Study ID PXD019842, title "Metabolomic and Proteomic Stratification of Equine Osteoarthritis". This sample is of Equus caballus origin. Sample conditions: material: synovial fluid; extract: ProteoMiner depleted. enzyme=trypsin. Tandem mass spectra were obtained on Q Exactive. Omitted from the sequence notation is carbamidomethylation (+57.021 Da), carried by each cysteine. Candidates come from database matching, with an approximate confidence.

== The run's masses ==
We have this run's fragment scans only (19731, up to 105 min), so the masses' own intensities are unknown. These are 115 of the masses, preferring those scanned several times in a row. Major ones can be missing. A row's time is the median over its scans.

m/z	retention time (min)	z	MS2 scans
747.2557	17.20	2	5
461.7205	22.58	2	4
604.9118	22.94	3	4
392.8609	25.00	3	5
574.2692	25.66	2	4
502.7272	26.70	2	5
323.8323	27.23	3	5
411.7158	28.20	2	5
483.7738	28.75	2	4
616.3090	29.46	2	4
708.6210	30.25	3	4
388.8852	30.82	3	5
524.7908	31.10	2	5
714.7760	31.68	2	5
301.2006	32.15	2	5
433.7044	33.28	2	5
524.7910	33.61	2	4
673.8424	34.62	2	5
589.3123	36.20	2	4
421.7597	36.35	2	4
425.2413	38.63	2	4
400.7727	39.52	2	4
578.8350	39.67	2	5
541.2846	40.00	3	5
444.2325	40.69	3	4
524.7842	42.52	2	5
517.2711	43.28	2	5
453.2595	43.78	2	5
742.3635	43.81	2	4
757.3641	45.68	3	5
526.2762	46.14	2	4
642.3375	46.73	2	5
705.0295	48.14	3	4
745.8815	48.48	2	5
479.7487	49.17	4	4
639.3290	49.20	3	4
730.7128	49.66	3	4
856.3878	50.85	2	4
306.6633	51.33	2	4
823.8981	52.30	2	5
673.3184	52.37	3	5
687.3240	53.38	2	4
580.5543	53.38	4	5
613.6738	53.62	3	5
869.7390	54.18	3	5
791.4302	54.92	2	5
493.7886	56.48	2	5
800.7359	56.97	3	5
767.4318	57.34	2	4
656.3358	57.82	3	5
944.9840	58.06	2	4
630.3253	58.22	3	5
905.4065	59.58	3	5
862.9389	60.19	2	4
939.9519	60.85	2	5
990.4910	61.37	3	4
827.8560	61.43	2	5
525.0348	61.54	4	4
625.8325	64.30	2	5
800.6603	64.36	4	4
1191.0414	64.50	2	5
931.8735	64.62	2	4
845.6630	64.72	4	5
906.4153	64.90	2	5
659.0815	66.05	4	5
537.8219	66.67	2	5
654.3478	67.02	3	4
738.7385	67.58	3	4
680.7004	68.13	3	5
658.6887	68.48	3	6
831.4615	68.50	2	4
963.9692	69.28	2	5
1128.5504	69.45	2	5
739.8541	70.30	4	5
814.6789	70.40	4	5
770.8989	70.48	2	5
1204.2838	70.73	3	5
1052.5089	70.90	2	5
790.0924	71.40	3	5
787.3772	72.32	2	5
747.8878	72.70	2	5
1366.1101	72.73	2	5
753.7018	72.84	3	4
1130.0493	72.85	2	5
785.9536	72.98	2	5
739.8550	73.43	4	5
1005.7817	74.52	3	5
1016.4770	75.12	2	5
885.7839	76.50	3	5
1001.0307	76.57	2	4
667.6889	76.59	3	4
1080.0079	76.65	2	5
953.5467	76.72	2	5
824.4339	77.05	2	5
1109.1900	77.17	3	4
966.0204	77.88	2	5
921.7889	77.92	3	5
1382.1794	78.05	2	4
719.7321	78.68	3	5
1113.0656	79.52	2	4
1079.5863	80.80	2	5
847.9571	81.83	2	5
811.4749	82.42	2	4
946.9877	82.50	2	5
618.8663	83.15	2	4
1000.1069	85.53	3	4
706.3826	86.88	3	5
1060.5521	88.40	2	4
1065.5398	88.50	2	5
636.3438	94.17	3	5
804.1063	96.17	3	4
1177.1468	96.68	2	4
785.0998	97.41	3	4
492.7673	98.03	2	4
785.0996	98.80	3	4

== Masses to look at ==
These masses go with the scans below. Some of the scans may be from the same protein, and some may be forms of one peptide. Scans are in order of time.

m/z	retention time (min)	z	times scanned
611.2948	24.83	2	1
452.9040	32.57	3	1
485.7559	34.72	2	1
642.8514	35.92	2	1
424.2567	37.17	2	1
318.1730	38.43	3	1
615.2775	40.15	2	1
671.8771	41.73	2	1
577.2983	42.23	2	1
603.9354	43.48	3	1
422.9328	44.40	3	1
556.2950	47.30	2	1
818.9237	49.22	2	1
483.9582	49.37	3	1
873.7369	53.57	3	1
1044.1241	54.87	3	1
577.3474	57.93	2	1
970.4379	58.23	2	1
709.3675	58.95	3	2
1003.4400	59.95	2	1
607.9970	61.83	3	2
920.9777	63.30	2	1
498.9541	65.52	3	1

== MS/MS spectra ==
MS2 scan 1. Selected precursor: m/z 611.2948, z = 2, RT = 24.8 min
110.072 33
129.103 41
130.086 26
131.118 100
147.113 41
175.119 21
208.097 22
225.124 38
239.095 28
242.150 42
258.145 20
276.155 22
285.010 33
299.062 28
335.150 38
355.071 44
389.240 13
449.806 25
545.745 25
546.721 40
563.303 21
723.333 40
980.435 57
Possible identities:
* LQEQCSSLEK (prob. 0.99)
From: RUN and FYVE domain-containing protein 1 (RUFY1, A0A9L0SXY9)
Peak labels:
* 129.103 = y1-H2O+
* 130.086 = y1-NH3+
* 147.113 = y1+
* 225.124 = b2-NH3+
* 242.150 = b2+
* 258.145 = y2-H2O+
* 276.155 = y2+
* 389.240 = y3+
* 545.745 = y9-H2O++
* 563.303 = y5+
* 723.333 = y6+
* 980.435 = y8+

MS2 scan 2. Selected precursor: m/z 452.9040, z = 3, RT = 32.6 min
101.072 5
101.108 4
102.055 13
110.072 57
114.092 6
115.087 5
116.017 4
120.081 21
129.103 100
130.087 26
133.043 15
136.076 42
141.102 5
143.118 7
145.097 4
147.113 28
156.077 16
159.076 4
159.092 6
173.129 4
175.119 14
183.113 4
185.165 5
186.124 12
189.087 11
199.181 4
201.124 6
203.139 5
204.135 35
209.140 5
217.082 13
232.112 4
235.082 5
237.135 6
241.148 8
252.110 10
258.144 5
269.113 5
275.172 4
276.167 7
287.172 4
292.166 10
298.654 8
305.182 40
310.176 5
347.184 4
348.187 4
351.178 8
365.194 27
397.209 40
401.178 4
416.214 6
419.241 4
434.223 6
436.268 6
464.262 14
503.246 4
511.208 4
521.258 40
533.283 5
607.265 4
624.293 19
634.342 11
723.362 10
Possible identities:
* LNHVCVISETGK (prob. 0.99)
From: Hypoxanthine phosphoribosyltransferase (HPRT1, F6SZG4)
Peak labels:
* 101.108 = immonium K
* 102.055 = immonium E
* 110.072 = immonium H
* 129.103 = y1-H2O+
* 130.087 = y1-NH3+
* 133.043 = immonium C(cam)
* 147.113 = y1+
* 159.076 = internal-TG
* 173.129 = internal-IS-CO
* 183.113 = internal-IS-H2O
* 186.124 = y2-H2O+
* 189.087 = internal-SE-CO
* 201.124 = internal-IS
* 204.135 = y2+
* 209.140 = internal-HV-CO
* 217.082 = internal-SE
* 237.135 = internal-HV
* 252.110 = internal-NH
* 287.172 = y3-H2O+
* 305.182 = y3+
* 347.184 = b3-H2O+
* 351.178 = internal-NHV
* 365.194 = b3+
* 416.214 = y4-H2O+
* 434.223 = y4+
* 436.268 = a4+
* 464.262 = b4+
* 503.246 = y5-H2O+
* 511.208 = internal-NHVC
* 521.258 = y5+
* 607.265 = b5-NH3+
* 624.293 = b5+
* 634.342 = y6+
* 723.362 = b6+

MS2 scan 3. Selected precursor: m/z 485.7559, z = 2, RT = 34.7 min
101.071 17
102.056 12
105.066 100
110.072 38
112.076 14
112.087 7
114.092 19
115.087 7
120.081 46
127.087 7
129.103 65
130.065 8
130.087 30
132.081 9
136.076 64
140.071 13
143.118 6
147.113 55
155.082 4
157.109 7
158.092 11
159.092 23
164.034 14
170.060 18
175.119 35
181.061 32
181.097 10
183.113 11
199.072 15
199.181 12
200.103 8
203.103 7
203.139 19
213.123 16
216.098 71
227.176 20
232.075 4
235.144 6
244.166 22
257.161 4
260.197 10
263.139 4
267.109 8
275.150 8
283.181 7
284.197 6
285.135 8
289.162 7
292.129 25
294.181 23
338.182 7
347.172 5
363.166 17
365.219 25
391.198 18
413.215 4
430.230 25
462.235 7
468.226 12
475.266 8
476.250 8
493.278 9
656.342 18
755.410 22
Possible identities:
* SQVYQAFK (prob. 0.99)
From: Succinate--CoA ligase [GDP-forming] subunit beta, mitochondrial (SUCLG2, A0A9L0T0C5)
Peak labels:
* 101.071 = immonium Q
* 120.081 = immonium F
* 129.103 = y1-H2O+
* 130.087 = y1-NH3+
* 136.076 = immonium Y
* 147.113 = y1+
* 199.072 = b2-NH3+
* 216.098 = b2+
* 294.181 = y2+
* 347.172 = internal-QAF
* 363.166 = internal-YQA
* 365.219 = y3+
* 391.198 = internal-QVY
* 462.235 = internal-VYQA
* 475.266 = y4-H2O+
* 476.250 = y4-NH3+
* 493.278 = y4+
* 656.342 = y5+
* 755.410 = y6+

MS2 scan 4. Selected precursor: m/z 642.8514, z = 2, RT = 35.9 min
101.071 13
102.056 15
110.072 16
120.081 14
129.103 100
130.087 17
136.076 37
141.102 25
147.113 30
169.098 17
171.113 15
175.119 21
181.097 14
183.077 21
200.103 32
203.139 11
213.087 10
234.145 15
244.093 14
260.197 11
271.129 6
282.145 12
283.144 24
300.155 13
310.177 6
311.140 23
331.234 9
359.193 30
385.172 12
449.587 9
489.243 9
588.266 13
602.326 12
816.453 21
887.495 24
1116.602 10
Possible identities:
* APTQATLIEANR (prob. 0.95)
From: Formin like 1 (FMNL1, A0A9L0RDW2)
Peak labels:
* 101.071 = immonium Q
* 102.056 = immonium E
* 141.102 = a2+
* 169.098 = b2+
* 175.119 = y1+
* 489.243 = y4+
* 602.326 = y5+
* 816.453 = y7+
* 887.495 = y8+
* 1116.602 = y10+

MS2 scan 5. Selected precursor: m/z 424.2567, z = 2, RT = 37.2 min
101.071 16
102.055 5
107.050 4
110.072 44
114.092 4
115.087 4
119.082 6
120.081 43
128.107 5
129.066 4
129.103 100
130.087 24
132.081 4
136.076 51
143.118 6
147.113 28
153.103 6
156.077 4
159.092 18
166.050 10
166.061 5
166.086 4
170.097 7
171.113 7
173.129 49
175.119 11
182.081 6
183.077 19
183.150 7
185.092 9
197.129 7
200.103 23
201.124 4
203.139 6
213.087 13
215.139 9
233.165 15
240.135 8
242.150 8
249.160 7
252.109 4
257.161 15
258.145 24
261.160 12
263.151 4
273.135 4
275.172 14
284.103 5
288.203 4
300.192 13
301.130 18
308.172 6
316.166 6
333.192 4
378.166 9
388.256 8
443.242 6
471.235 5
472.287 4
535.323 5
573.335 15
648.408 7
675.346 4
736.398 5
Possible identities:
* AQLFIQK (prob. 0.99)
From: Catalase (CAT, F7D854)
Peak labels:
* 101.071 = immonium Q
* 120.081 = immonium F
* 129.103 = y1-H2O+
* 130.087 = y1-NH3+
* 147.113 = y1+
* 183.077 = b2-NH3+
* 200.103 = b2+
* 257.161 = y2-H2O+
* 258.145 = y2-NH3+
* 275.172 = y2+
* 388.256 = y3+
* 535.323 = y4+
* 573.335 = b5+
* 648.408 = y5+

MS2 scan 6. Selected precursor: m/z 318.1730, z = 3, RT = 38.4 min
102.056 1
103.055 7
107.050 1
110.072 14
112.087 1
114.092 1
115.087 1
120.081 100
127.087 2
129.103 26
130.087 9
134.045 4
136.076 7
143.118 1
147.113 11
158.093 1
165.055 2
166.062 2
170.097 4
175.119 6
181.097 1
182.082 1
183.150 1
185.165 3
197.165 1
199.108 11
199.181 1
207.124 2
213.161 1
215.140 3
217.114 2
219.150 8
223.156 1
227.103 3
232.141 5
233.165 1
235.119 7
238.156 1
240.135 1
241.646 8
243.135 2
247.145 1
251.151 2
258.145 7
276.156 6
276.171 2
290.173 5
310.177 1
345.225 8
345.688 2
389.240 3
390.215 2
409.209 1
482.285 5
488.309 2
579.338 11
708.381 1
Possible identities:
* FPEPHLGR (prob. 0.99)
From: Apolipoprotein M (APOM, A0A9L0SLS8)
Peak labels:
* 102.056 = immonium E
* 110.072 = immonium H
* 112.087 = immonium R-NH3
* 120.081 = immonium F
* 158.093 = y1-NH3+
* 175.119 = y1+
* 199.108 = internal-PE-CO
* 207.124 = internal-PH-CO
* 223.156 = internal-HL-CO
* 227.103 = internal-PE
* 232.141 = y2+
* 235.119 = internal-PH
* 241.646 = y4++
* 251.151 = internal-HL
* 290.173 = y5++
* 345.225 = y3+
* 345.688 = y6-H2O++
* 482.285 = y4+
* 579.338 = y5+
* 708.381 = y6+

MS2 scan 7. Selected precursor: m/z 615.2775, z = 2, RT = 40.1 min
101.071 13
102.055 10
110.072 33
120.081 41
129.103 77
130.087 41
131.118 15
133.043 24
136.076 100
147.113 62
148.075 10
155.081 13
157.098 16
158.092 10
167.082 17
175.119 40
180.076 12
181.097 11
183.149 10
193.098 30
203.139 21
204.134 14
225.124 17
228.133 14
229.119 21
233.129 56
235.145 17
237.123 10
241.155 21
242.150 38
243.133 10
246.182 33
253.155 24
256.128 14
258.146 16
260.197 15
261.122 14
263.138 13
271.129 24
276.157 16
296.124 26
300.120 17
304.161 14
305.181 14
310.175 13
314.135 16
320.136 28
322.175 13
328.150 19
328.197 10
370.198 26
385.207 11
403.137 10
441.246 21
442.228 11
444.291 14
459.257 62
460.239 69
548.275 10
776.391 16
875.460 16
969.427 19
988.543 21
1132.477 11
Possible identities:
* PYCQNCFLK (prob. 0.35)
* PYQCKM(+15.99)CVK (prob. 0.15)
Another sequence also explains some of the peaks.
From: Paxillin (PXN, A0A3Q2ICH4), if the peptide is right
Peak labels under the best match:
* 101.071 = immonium Q
* 120.081 = immonium F
* 129.103 = y1-H2O+
* 130.087 = y1-NH3+
* 133.043 = immonium C(cam)
* 136.076 = immonium Y
* 147.113 = y1+
* 233.129 = a2+
* 260.197 = y2+
* 261.122 = b2+
* 403.137 = b3-H2O+
* 969.427 = y7+
* 1132.477 = y8+

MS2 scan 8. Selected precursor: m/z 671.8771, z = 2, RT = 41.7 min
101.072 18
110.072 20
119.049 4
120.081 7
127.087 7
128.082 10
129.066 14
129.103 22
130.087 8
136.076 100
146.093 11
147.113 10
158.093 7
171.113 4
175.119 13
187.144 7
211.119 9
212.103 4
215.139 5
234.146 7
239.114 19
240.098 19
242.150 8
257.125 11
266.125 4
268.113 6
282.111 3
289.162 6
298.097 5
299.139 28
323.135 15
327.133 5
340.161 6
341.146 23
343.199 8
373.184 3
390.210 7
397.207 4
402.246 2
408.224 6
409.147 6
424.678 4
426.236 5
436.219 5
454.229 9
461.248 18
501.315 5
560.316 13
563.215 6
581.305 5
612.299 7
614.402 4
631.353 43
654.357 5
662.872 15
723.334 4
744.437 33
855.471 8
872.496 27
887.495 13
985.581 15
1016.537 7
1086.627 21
Possible identities:
* QQTLQIAVATGGR (prob. 0.99)
From: Hexokinase-3 (HK3, F6Z3G9)
Peak labels:
* 101.072 = a1+
* 158.093 = y1-NH3+
* 171.113 = internal-AV
* 175.119 = y1+
* 187.144 = internal-TL-CO
* 215.139 = internal-TL
* 239.114 = b2-H2O+
* 240.098 = b2-NH3+
* 242.150 = internal-LQ
* 257.125 = b2+
* 289.162 = y3+
* 340.161 = b3-H2O+
* 341.146 = b3-NH3+
* 343.199 = internal-QTL
* 373.184 = y4-NH3+
* 390.210 = y4+
* 454.229 = b4-NH3+
* 461.248 = y5+
* 560.316 = y6+
* 581.305 = b5-H2O+
* 631.353 = y7+
* 662.872 = precursor-H2O++
* 744.437 = y8+
* 855.471 = y9-NH3+
* 872.496 = y9+
* 985.581 = y10+
* 1086.627 = y11+

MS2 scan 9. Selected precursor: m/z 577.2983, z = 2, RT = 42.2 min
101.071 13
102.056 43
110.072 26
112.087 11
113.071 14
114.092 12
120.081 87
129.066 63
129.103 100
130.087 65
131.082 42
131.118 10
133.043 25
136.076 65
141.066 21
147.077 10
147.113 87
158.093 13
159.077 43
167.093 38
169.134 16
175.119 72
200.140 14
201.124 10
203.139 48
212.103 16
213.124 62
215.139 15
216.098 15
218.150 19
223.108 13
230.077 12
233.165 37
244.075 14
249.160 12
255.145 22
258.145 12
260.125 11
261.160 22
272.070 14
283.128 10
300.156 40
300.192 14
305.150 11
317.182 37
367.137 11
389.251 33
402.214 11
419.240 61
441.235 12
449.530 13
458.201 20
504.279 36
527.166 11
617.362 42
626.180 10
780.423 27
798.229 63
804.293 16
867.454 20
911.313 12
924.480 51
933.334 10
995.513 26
Possible identities:
* ASAGSYIDTLR (prob. 0.99)
From: Proteasome subunit beta (PSMB8, A0A1W1GCL7)
Peak labels:
* 112.087 = immonium R-NH3
* 131.082 = a2+
* 136.076 = immonium Y
* 141.066 = b2-H2O+
* 158.093 = y1-NH3+
* 159.077 = b2+
* 175.119 = y1+
* 212.103 = b3-H2O+
* 216.098 = internal-SAG
* 389.251 = y3+
* 504.279 = y4+
* 617.362 = y5+
* 780.423 = y6+
* 867.454 = y7+
* 924.480 = y8+
* 995.513 = y9+

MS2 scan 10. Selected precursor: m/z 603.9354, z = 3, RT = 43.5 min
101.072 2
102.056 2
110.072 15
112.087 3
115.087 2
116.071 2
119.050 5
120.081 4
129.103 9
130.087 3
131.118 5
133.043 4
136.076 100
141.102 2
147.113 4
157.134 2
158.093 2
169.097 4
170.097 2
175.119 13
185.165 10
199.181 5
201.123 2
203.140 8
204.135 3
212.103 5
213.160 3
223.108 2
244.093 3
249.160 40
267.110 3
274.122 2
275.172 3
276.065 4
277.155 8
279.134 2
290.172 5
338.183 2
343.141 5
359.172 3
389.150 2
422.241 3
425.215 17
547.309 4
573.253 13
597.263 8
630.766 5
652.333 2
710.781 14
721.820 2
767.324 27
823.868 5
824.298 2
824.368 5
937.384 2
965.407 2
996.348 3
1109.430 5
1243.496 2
Possible identities:
* YLLCDYNRDGDSYR (prob. 0.99)
From: F-actin-capping protein subunit beta (CAPZB, A0A9L0S1R2)
Peak labels:
* 112.087 = immonium R-NH3
* 133.043 = immonium C(cam)
* 136.076 = immonium Y
* 158.093 = y1-NH3+
* 175.119 = y1+
* 249.160 = a2+
* 274.122 = internal-LC
* 276.065 = internal-CD
* 277.155 = b2+
* 338.183 = y2+
* 389.150 = internal-LCD
* 425.215 = y3+
* 573.253 = y9++
* 597.263 = y5+
* 630.766 = y10++
* 710.781 = y11++
* 767.324 = y12++
* 823.868 = y13++
* 824.368 = y13++ M+1
* 965.407 = y8-NH3+
* 1243.496 = y10-NH3+

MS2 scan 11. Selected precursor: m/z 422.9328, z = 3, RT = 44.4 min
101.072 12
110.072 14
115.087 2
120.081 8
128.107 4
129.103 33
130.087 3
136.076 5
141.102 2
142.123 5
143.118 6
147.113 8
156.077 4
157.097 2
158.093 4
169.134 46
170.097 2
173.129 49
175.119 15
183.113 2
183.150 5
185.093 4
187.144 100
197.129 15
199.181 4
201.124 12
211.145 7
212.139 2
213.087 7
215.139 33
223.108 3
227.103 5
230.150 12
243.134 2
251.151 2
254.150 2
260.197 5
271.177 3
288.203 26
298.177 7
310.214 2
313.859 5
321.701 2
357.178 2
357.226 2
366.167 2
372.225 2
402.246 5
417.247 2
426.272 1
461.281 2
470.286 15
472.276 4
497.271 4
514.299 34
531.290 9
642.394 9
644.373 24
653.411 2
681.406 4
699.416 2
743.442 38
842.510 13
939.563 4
Possible identities:
* TLLPVTKPEIR (prob. 0.99)
From: Complement C5 (C5, A0A9L0RMF3)
Peak labels:
* 158.093 = y1-NH3+
* 173.129 = internal-VT-CO
* 175.119 = y1+
* 183.113 = internal-VT-H2O
* 183.150 = internal-LP-CO
* 187.144 = a2+
* 197.129 = b2-H2O+
* 201.124 = internal-VT
* 211.145 = internal-LP
* 212.139 = internal-TK-H2O
* 215.139 = b2+
* 227.103 = internal-PE
* 230.150 = internal-TK
* 243.134 = internal-EI
* 271.177 = y2-NH3+
* 288.203 = y2+
* 298.177 = internal-PVT
* 310.214 = b3-H2O+
* 313.859 = y8+++
* 321.701 = y5++
* 372.225 = y6++
* 417.247 = y3+
* 426.272 = internal-PVTK
* 461.281 = y8-H2O++
* 470.286 = y8++
* 497.271 = y4-NH3+
* 514.299 = y4+
* 642.394 = y5+
* 743.442 = y6+
* 842.510 = y7+
* 939.563 = y8+

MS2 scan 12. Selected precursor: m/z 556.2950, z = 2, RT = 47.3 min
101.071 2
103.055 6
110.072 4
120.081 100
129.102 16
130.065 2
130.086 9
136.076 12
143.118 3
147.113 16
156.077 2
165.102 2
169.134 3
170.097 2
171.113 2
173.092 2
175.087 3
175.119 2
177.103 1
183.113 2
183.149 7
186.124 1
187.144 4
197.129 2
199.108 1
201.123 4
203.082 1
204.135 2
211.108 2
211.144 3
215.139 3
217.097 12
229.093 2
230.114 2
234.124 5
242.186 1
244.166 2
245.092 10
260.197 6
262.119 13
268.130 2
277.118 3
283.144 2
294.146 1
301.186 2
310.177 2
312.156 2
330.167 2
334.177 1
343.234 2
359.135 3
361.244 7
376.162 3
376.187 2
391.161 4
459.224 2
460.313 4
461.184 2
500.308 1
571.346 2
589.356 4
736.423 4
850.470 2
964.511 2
Possible identities:
* FNNFEVTIK (prob. 0.99)
From: Complement C5 (C5, A0A9L0RMF3)
Peak labels:
* 120.081 = immonium F
* 129.102 = y1-H2O+
* 130.086 = y1-NH3+
* 147.113 = y1+
* 183.113 = internal-VT-H2O
* 187.144 = internal-TI-CO
* 197.129 = internal-TI-H2O
* 201.123 = internal-VT
* 215.139 = internal-TI
* 229.093 = internal-NN
* 234.124 = a2+
* 242.186 = y2-H2O+
* 245.092 = b2-NH3+
* 260.197 = y2+
* 262.119 = b2+
* 277.118 = internal-FE
* 312.156 = internal-EVT-H2O
* 330.167 = internal-EVT
* 343.234 = y3-H2O+
* 359.135 = b3-NH3+
* 361.244 = y3+
* 376.162 = b3+
* 376.187 = internal-FEV
* 391.161 = internal-NFE
* 460.313 = y4+
* 571.346 = y5-H2O+
* 589.356 = y5+
* 736.423 = y6+
* 850.470 = y7+
* 964.511 = y8+

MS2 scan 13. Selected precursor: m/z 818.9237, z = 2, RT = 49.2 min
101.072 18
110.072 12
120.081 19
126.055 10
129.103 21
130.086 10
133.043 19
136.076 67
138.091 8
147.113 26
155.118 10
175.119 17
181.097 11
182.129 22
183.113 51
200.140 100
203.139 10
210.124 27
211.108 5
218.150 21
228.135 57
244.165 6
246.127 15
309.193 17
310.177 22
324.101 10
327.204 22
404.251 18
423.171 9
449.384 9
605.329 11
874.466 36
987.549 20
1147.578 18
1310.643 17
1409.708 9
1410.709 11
Possible identities:
* QVVYCIGGENLSVAK (prob. 0.99)
From: 26S proteasome non-ATPase regulatory subunit 5 (PSMD5, F7BBH3)
Peak labels:
* 101.072 = a1+
* 129.103 = y1-H2O+
* 130.086 = y1-NH3+
* 133.043 = immonium C(cam)
* 136.076 = immonium Y
* 147.113 = y1+
* 200.140 = a2+
* 210.124 = b2-H2O+
* 211.108 = b2-NH3+
* 218.150 = y2+
* 228.135 = b2+
* 309.193 = b3-H2O+
* 310.177 = b3-NH3+
* 324.101 = internal-YC
* 327.204 = b3+
* 404.251 = y4+
* 423.171 = internal-VYC
* 874.466 = y9+
* 987.549 = y10+
* 1147.578 = y11+
* 1310.643 = y12+
* 1409.708 = y13+
* 1410.709 = y13+ M+1

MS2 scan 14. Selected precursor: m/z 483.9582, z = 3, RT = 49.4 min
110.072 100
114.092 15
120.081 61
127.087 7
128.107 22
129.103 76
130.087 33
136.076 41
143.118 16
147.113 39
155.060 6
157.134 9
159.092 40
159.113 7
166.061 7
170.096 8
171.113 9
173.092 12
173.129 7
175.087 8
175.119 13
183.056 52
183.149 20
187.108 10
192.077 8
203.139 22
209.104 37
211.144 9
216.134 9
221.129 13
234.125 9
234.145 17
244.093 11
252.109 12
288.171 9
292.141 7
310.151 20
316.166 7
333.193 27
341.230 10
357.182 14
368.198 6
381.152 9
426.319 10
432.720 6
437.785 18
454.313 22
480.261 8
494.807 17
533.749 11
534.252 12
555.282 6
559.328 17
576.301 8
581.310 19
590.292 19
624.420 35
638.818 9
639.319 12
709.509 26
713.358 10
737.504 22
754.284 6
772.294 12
Possible identities:
* RLAILGIHNEVSK (prob. 0.99)
From: F-actin cross-linking protein (ACTN1, A0A5F5PNM3)
Peak labels:
* 110.072 = immonium H
* 127.087 = b2-NH3++
* 129.103 = y1-H2O+
* 130.087 = y1-NH3+
* 147.113 = y1+
* 216.134 = y2-H2O+
* 234.145 = y2+
* 341.230 = b3+
* 357.182 = y6++
* 381.152 = internal-HNE
* 426.319 = a4+
* 437.785 = b8++
* 454.313 = b4+
* 494.807 = b9++
* 559.328 = b10++
* 576.301 = y5+
* 624.420 = b6+
* 709.509 = a7+
* 713.358 = y6+
* 737.504 = b7+

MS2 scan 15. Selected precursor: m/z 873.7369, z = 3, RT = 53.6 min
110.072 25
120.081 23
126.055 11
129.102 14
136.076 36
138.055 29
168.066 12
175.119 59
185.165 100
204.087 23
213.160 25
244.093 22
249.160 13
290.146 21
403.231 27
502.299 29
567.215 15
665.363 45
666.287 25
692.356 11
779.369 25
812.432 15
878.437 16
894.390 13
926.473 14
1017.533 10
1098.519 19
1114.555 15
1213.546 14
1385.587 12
Possible identities:
* LVNEGEHVIDQGDDGDNFYVIDR (prob. 0.99)
From: Protein kinase cAMP-dependent type II regulatory subunit beta (PRKAR2B, A0A9L0TB81)
Peak labels:
* 110.072 = immonium H
* 120.081 = immonium F
* 136.076 = immonium Y
* 175.119 = y1+
* 185.165 = a2+
* 213.160 = b2+
* 244.093 = internal-NE
* 290.146 = y2+
* 403.231 = y3+
* 502.299 = y4+
* 665.363 = y5+
* 779.369 = b7+
* 812.432 = y6+
* 878.437 = b8+
* 926.473 = y7+
* 1098.519 = y9+
* 1213.546 = y10+
* 1385.587 = y12+

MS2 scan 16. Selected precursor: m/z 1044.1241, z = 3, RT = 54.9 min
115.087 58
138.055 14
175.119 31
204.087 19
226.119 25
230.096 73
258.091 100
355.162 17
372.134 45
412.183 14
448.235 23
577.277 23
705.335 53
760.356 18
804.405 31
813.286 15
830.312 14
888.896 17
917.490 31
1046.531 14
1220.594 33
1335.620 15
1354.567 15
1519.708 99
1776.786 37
Possible identities:
* QGEGSPCNPQEGLPCPSDSSELVQECLR (prob. 0.90)
From: Hexokinase-3 (HK3, F6Z3G9)
Peak labels:
* 175.119 = y1+
* 226.119 = internal-PQ
* 230.096 = internal-PC-CO
* 258.091 = internal-PC
* 355.162 = internal-PQE
* 372.134 = internal-PCN
* 412.183 = internal-PQEG
* 448.235 = y3+
* 577.277 = y4+
* 705.335 = y5+
* 760.356 = y13++
* 804.405 = y6+
* 813.286 = b8-NH3+
* 830.312 = b8+
* 888.896 = y15++
* 917.490 = y7+
* 1046.531 = y8+
* 1220.594 = y10+
* 1335.620 = y11+
* 1354.567 = b13+
* 1519.708 = y13+
* 1776.786 = y15+

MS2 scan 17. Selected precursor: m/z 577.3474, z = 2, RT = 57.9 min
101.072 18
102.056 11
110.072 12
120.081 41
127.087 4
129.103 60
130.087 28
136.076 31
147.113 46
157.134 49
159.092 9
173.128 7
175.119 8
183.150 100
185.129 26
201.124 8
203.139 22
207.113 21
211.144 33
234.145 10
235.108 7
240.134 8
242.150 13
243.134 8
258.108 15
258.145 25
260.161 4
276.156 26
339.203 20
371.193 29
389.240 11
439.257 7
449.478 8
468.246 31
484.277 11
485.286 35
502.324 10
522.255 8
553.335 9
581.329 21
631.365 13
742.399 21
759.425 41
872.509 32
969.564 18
Possible identities:
* LAPLQELIEK (prob. 0.99)
From: MOB kinase activator 1B (MOB1B, A0A5F5PQK1)
Peak labels:
* 101.072 = immonium Q
* 102.056 = immonium E
* 129.103 = y1-H2O+
* 130.087 = y1-NH3+
* 147.113 = y1+
* 157.134 = a2+
* 185.129 = b2+
* 258.145 = y2-H2O+
* 276.156 = y2+
* 339.203 = internal-PLQ
* 371.193 = internal-LQE
* 389.240 = y3+
* 468.246 = internal-PLQE
* 484.277 = internal-LQEL
* 485.286 = y8++
* 502.324 = y4+
* 581.329 = internal-PLQEL
* 631.365 = y5+
* 742.399 = y6-NH3+
* 759.425 = y6+
* 872.509 = y7+
* 969.564 = y8+

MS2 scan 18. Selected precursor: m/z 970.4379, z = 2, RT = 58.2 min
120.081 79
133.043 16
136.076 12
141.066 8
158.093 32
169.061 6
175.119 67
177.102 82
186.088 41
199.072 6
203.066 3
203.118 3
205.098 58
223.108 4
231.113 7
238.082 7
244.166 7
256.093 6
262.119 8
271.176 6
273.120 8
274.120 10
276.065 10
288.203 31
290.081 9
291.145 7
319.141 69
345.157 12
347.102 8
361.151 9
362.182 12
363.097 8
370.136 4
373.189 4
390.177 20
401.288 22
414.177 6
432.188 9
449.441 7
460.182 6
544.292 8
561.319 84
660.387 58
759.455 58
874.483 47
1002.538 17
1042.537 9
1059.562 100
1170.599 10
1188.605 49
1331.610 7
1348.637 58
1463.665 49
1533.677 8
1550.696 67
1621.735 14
Possible identities:
* GFNASDCEGQDVVCLLR (prob. 0.99)
From: Hexokinase-3 (HK3, F6Z3G9)
Peak labels:
* 120.081 = immonium F
* 133.043 = immonium C(cam)
* 158.093 = y1-NH3+
* 175.119 = y1+
* 177.102 = a2+
* 186.088 = internal-NA
* 203.066 = internal-SD
* 205.098 = b2+
* 262.119 = internal-FN
* 271.176 = y2-NH3+
* 273.120 = internal-NAS
* 274.120 = internal-CL
* 276.065 = internal-DC
* 288.203 = y2+
* 290.081 = internal-CE
* 291.145 = a3+
* 319.141 = b3+
* 347.102 = internal-CEG
* 362.182 = a4+
* 363.097 = internal-SDC
* 373.189 = internal-VCL
* 390.177 = b4+
* 401.288 = y3+
* 460.182 = b5-NH3+
* 544.292 = y4-NH3+
* 561.319 = y4+
* 660.387 = y5+
* 759.455 = y6+
* 874.483 = y7+
* 1002.538 = y8+
* 1042.537 = y9-NH3+
* 1059.562 = y9+
* 1170.599 = y10-H2O+
* 1188.605 = y10+
* 1331.610 = y11-NH3+
* 1348.637 = y11+
* 1463.665 = y12+
* 1533.677 = y13-NH3+
* 1550.696 = y13+
* 1621.735 = y14+

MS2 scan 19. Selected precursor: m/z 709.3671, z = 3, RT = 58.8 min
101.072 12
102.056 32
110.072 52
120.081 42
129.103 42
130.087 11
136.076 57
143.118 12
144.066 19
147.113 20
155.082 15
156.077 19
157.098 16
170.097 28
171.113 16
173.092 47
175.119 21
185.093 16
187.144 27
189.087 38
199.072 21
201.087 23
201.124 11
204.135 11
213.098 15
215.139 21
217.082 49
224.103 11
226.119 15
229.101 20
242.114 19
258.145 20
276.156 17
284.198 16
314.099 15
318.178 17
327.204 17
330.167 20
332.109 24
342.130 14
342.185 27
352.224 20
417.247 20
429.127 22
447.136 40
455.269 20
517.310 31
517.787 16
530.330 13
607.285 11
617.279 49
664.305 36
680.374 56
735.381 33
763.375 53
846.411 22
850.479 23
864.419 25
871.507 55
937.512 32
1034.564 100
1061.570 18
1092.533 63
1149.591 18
Possible identities:
* RESYAGVTLDPSGIYGVVSR (prob. 0.99)
From: Complement C5 (C5, A0A9L0RMF3)
Peak labels:
* 102.056 = immonium E
* 136.076 = immonium Y
* 175.119 = y1+
* 224.103 = internal-PSG-H2O
* 242.114 = internal-PSG
* 258.145 = internal-GVT
* 330.167 = internal-TLD
* 517.310 = y5+
* 517.787 = y10++
* 607.285 = b5+
* 664.305 = b6+
* 680.374 = y6+
* 735.381 = a7+
* 763.375 = b7+
* 846.411 = b8-H2O+
* 850.479 = y8+
* 864.419 = b8+
* 937.512 = y9+
* 1034.564 = y10+
* 1092.533 = b10+
* 1149.591 = y11+

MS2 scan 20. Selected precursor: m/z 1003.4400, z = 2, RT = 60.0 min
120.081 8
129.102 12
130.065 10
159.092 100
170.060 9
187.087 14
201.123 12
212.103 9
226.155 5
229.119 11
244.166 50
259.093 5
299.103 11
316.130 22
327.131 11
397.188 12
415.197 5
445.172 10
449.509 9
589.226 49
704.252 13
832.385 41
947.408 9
Possible identities:
* EVWEETDGLDPNDFDPK (prob. 0.90)
From: Nucleobindin 2 (NUCB2, A0A9L0TMZ6)
Peak labels:
* 120.081 = immonium F
* 129.102 = y1-H2O+
* 159.092 = immonium W
* 201.123 = a2+
* 212.103 = internal-PN
* 226.155 = y2-H2O+
* 229.119 = b2+
* 244.166 = y2+
* 259.093 = internal-EE
* 316.130 = internal-WE
* 327.131 = internal-DPN
* 397.188 = b3-H2O+
* 415.197 = b3+
* 445.172 = internal-WEE
* 589.226 = internal-PNDFD
* 832.385 = y7+
* 947.408 = y8+

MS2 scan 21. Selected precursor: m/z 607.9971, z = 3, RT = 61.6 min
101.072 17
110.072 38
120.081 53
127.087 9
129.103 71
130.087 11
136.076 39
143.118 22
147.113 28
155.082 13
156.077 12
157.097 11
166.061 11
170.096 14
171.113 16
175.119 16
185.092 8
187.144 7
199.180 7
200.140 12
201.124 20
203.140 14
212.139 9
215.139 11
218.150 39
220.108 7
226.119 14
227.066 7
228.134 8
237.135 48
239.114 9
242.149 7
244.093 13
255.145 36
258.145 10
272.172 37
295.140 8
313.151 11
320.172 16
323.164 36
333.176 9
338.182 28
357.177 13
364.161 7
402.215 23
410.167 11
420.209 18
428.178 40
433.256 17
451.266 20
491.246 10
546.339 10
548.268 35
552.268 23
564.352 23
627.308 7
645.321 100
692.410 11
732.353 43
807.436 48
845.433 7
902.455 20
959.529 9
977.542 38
Possible identities:
* VHTILQDLGLSPGASDAK (prob. 0.99)
From: Hexokinase-3 (HK3, F6Z3G9)
Peak labels:
* 101.072 = immonium Q
* 110.072 = immonium H
* 127.087 = internal-PG-CO
* 129.103 = y1-H2O+
* 130.087 = y1-NH3+
* 143.118 = internal-LG-CO
* 147.113 = y1+
* 155.082 = internal-PG
* 157.097 = internal-SP-CO
* 171.113 = internal-LG
* 185.092 = internal-SP
* 187.144 = internal-TI-CO
* 200.140 = y2-H2O+
* 201.124 = y2-NH3+
* 215.139 = internal-TI
* 218.150 = y2+
* 226.119 = internal-PGA
* 237.135 = b2+
* 239.114 = internal-HT
* 242.149 = internal-LQ
* 244.093 = internal-QD
* 258.145 = internal-GLS
* 313.151 = internal-SPGA
* 320.172 = b3-H2O+
* 323.164 = y7++
* 333.176 = y3+
* 338.182 = b3+
* 357.177 = internal-LQD
* 420.209 = y4+
* 428.178 = internal-PGASD
* 433.256 = b4-H2O+
* 451.266 = b4+
* 491.246 = y5+
* 546.339 = b5-H2O+
* 548.268 = y6+
* 564.352 = b5+
* 627.308 = y7-H2O+
* 645.321 = y7+
* 692.410 = b6+
* 732.353 = y8+
* 807.436 = b7+
* 845.433 = y9+
* 902.455 = y10+
* 959.529 = b9-H2O+
* 977.542 = b9+

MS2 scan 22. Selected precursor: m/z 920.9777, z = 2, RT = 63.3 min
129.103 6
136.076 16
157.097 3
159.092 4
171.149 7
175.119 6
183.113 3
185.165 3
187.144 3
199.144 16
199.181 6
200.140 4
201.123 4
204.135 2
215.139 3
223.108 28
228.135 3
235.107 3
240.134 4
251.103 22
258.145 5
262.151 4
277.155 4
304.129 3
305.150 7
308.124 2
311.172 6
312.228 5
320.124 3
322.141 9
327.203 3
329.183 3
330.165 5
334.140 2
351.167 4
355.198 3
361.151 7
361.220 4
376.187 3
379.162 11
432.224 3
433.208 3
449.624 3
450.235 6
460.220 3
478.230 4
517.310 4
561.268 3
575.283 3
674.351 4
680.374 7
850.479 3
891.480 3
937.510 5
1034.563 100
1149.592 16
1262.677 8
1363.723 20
Relative to scan 19, the neutral mass is about 285.14 Da lighter. Recurring here: that scan's y1+, y5+, y6+, y8+, y9+, y10+ and y11+. Moved by the same mass: scan 19's b5+ to 322.141 (b3+ here), b6+ to 379.162 (b4+ here), b7+ to 478.230 (b5+ here).
Possible identities:
* SYAGVTLDPSGIYGVVSR (prob. 0.99)
From: Complement C5 (C5, A0A9L0RMF3)
Peak labels:
* 129.103 = internal-GV-CO
* 136.076 = immonium Y
* 157.097 = internal-GV
* 171.149 = internal-VV-CO
* 175.119 = y1+
* 183.113 = internal-VT-H2O
* 187.144 = internal-TL-CO
* 199.144 = internal-VV
* 201.123 = internal-VT
* 215.139 = internal-TL
* 223.108 = a2+
* 228.135 = internal-AGV
* 235.107 = internal-YA
* 240.134 = internal-GVT-H2O
* 251.103 = b2+
* 258.145 = internal-GVT
* 262.151 = y2+
* 277.155 = internal-IY
* 304.129 = b3-H2O+
* 322.141 = b3+
* 329.183 = internal-AGVT
* 330.165 = internal-TLD
* 351.167 = a4+
* 355.198 = internal-PSGI
* 361.151 = b4-H2O+
* 361.220 = y3+
* 379.162 = b4+
* 450.235 = a5+
* 460.220 = b5-H2O+
* 478.230 = b5+
* 517.310 = y5+
* 561.268 = b6-H2O+
* 575.283 = internal-PSGIYG
* 674.351 = b7-H2O+
* 680.374 = y6+
* 850.479 = y8+
* 937.510 = y9+
* 1034.563 = y10+
* 1149.592 = y11+
* 1262.677 = y12+
* 1363.723 = y13+

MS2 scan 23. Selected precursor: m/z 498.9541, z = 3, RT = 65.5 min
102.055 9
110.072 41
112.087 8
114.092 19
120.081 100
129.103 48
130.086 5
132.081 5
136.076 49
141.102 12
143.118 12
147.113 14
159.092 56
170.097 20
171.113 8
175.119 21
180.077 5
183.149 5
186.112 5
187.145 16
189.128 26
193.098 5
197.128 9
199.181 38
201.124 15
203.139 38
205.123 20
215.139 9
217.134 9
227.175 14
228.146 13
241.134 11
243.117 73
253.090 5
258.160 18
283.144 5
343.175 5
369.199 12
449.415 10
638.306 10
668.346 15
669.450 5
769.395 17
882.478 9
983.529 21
Possible identities:
* ILWVTLTGIEGHR (prob. 0.99)
From: Hexokinase-3 (HK3, F6Z3G9)
Peak labels:
* 102.055 = immonium E
* 110.072 = immonium H
* 112.087 = immonium R-NH3
* 159.092 = immonium W
* 175.119 = y1+
* 199.181 = a2+
* 227.175 = b2+
* 369.199 = y3+
* 668.346 = y6+
* 769.395 = y7+
* 882.478 = y8+
* 983.529 = y9+

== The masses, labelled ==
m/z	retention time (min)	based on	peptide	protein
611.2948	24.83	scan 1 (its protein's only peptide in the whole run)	LQEQCSSLEK	RUFY1 (rests on one peptide)
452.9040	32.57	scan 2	LNHVCVISETGK	HPRT1
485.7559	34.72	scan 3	SQVYQAFK	SUCLG2
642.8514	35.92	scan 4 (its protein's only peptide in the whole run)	APTQATLIEANR	FMNL1 (rests on one peptide)
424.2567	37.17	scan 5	AQLFIQK	CAT
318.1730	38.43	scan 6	FPEPHLGR	APOM
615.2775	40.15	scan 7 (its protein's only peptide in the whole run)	PYCQNCFLK (only a guess)	PXN, if the peptide is right (rests on one peptide)
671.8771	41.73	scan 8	QQTLQIAVATGGR	HK3
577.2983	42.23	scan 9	ASAGSYIDTLR	PSMB8
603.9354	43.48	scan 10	YLLCDYNRDGDSYR	CAPZB
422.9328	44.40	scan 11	TLLPVTKPEIR	Complement C5 (A0A9L0RMF3)
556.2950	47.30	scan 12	FNNFEVTIK	Complement C5 (A0A9L0RMF3)
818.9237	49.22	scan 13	QVVYCIGGENLSVAK	PSMD5
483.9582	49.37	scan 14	RLAILGIHNEVSK	ACTN1
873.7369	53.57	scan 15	LVNEGEHVIDQGDDGDNFYVIDR	PRKAR2B
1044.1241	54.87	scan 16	QGEGSPCNPQEGLPCPSDSSELVQECLR	HK3
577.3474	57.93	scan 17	LAPLQELIEK	MOB1B
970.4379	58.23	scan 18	GFNASDCEGQDVVCLLR	HK3
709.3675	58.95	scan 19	RESYAGVTLDPSGIYGVVSR	Complement C5 (A0A9L0RMF3)
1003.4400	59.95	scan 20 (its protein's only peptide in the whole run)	EVWEETDGLDPNDFDPK	NUCB2 (rests on one peptide)
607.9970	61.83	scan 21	VHTILQDLGLSPGASDAK	HK3
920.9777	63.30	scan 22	SYAGVTLDPSGIYGVVSR	Complement C5 (A0A9L0RMF3)
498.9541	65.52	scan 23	ILWVTLTGIEGHR	HK3

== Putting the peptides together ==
- Scans 8, 16, 18, 21 and 23: 5 peptides of Hexokinase-3 (HK3, F6Z3G9). These scans cover residues 11-38, 105-117, 365-382, 416-428 and 629-645 of its 924 residues.
- Scans 11, 12, 19 and 22: 4 peptides of Complement C5 (C5, A0A9L0RMF3). These scans cover residues 243-251, 756-766 and 936-955 of its 1679 residues.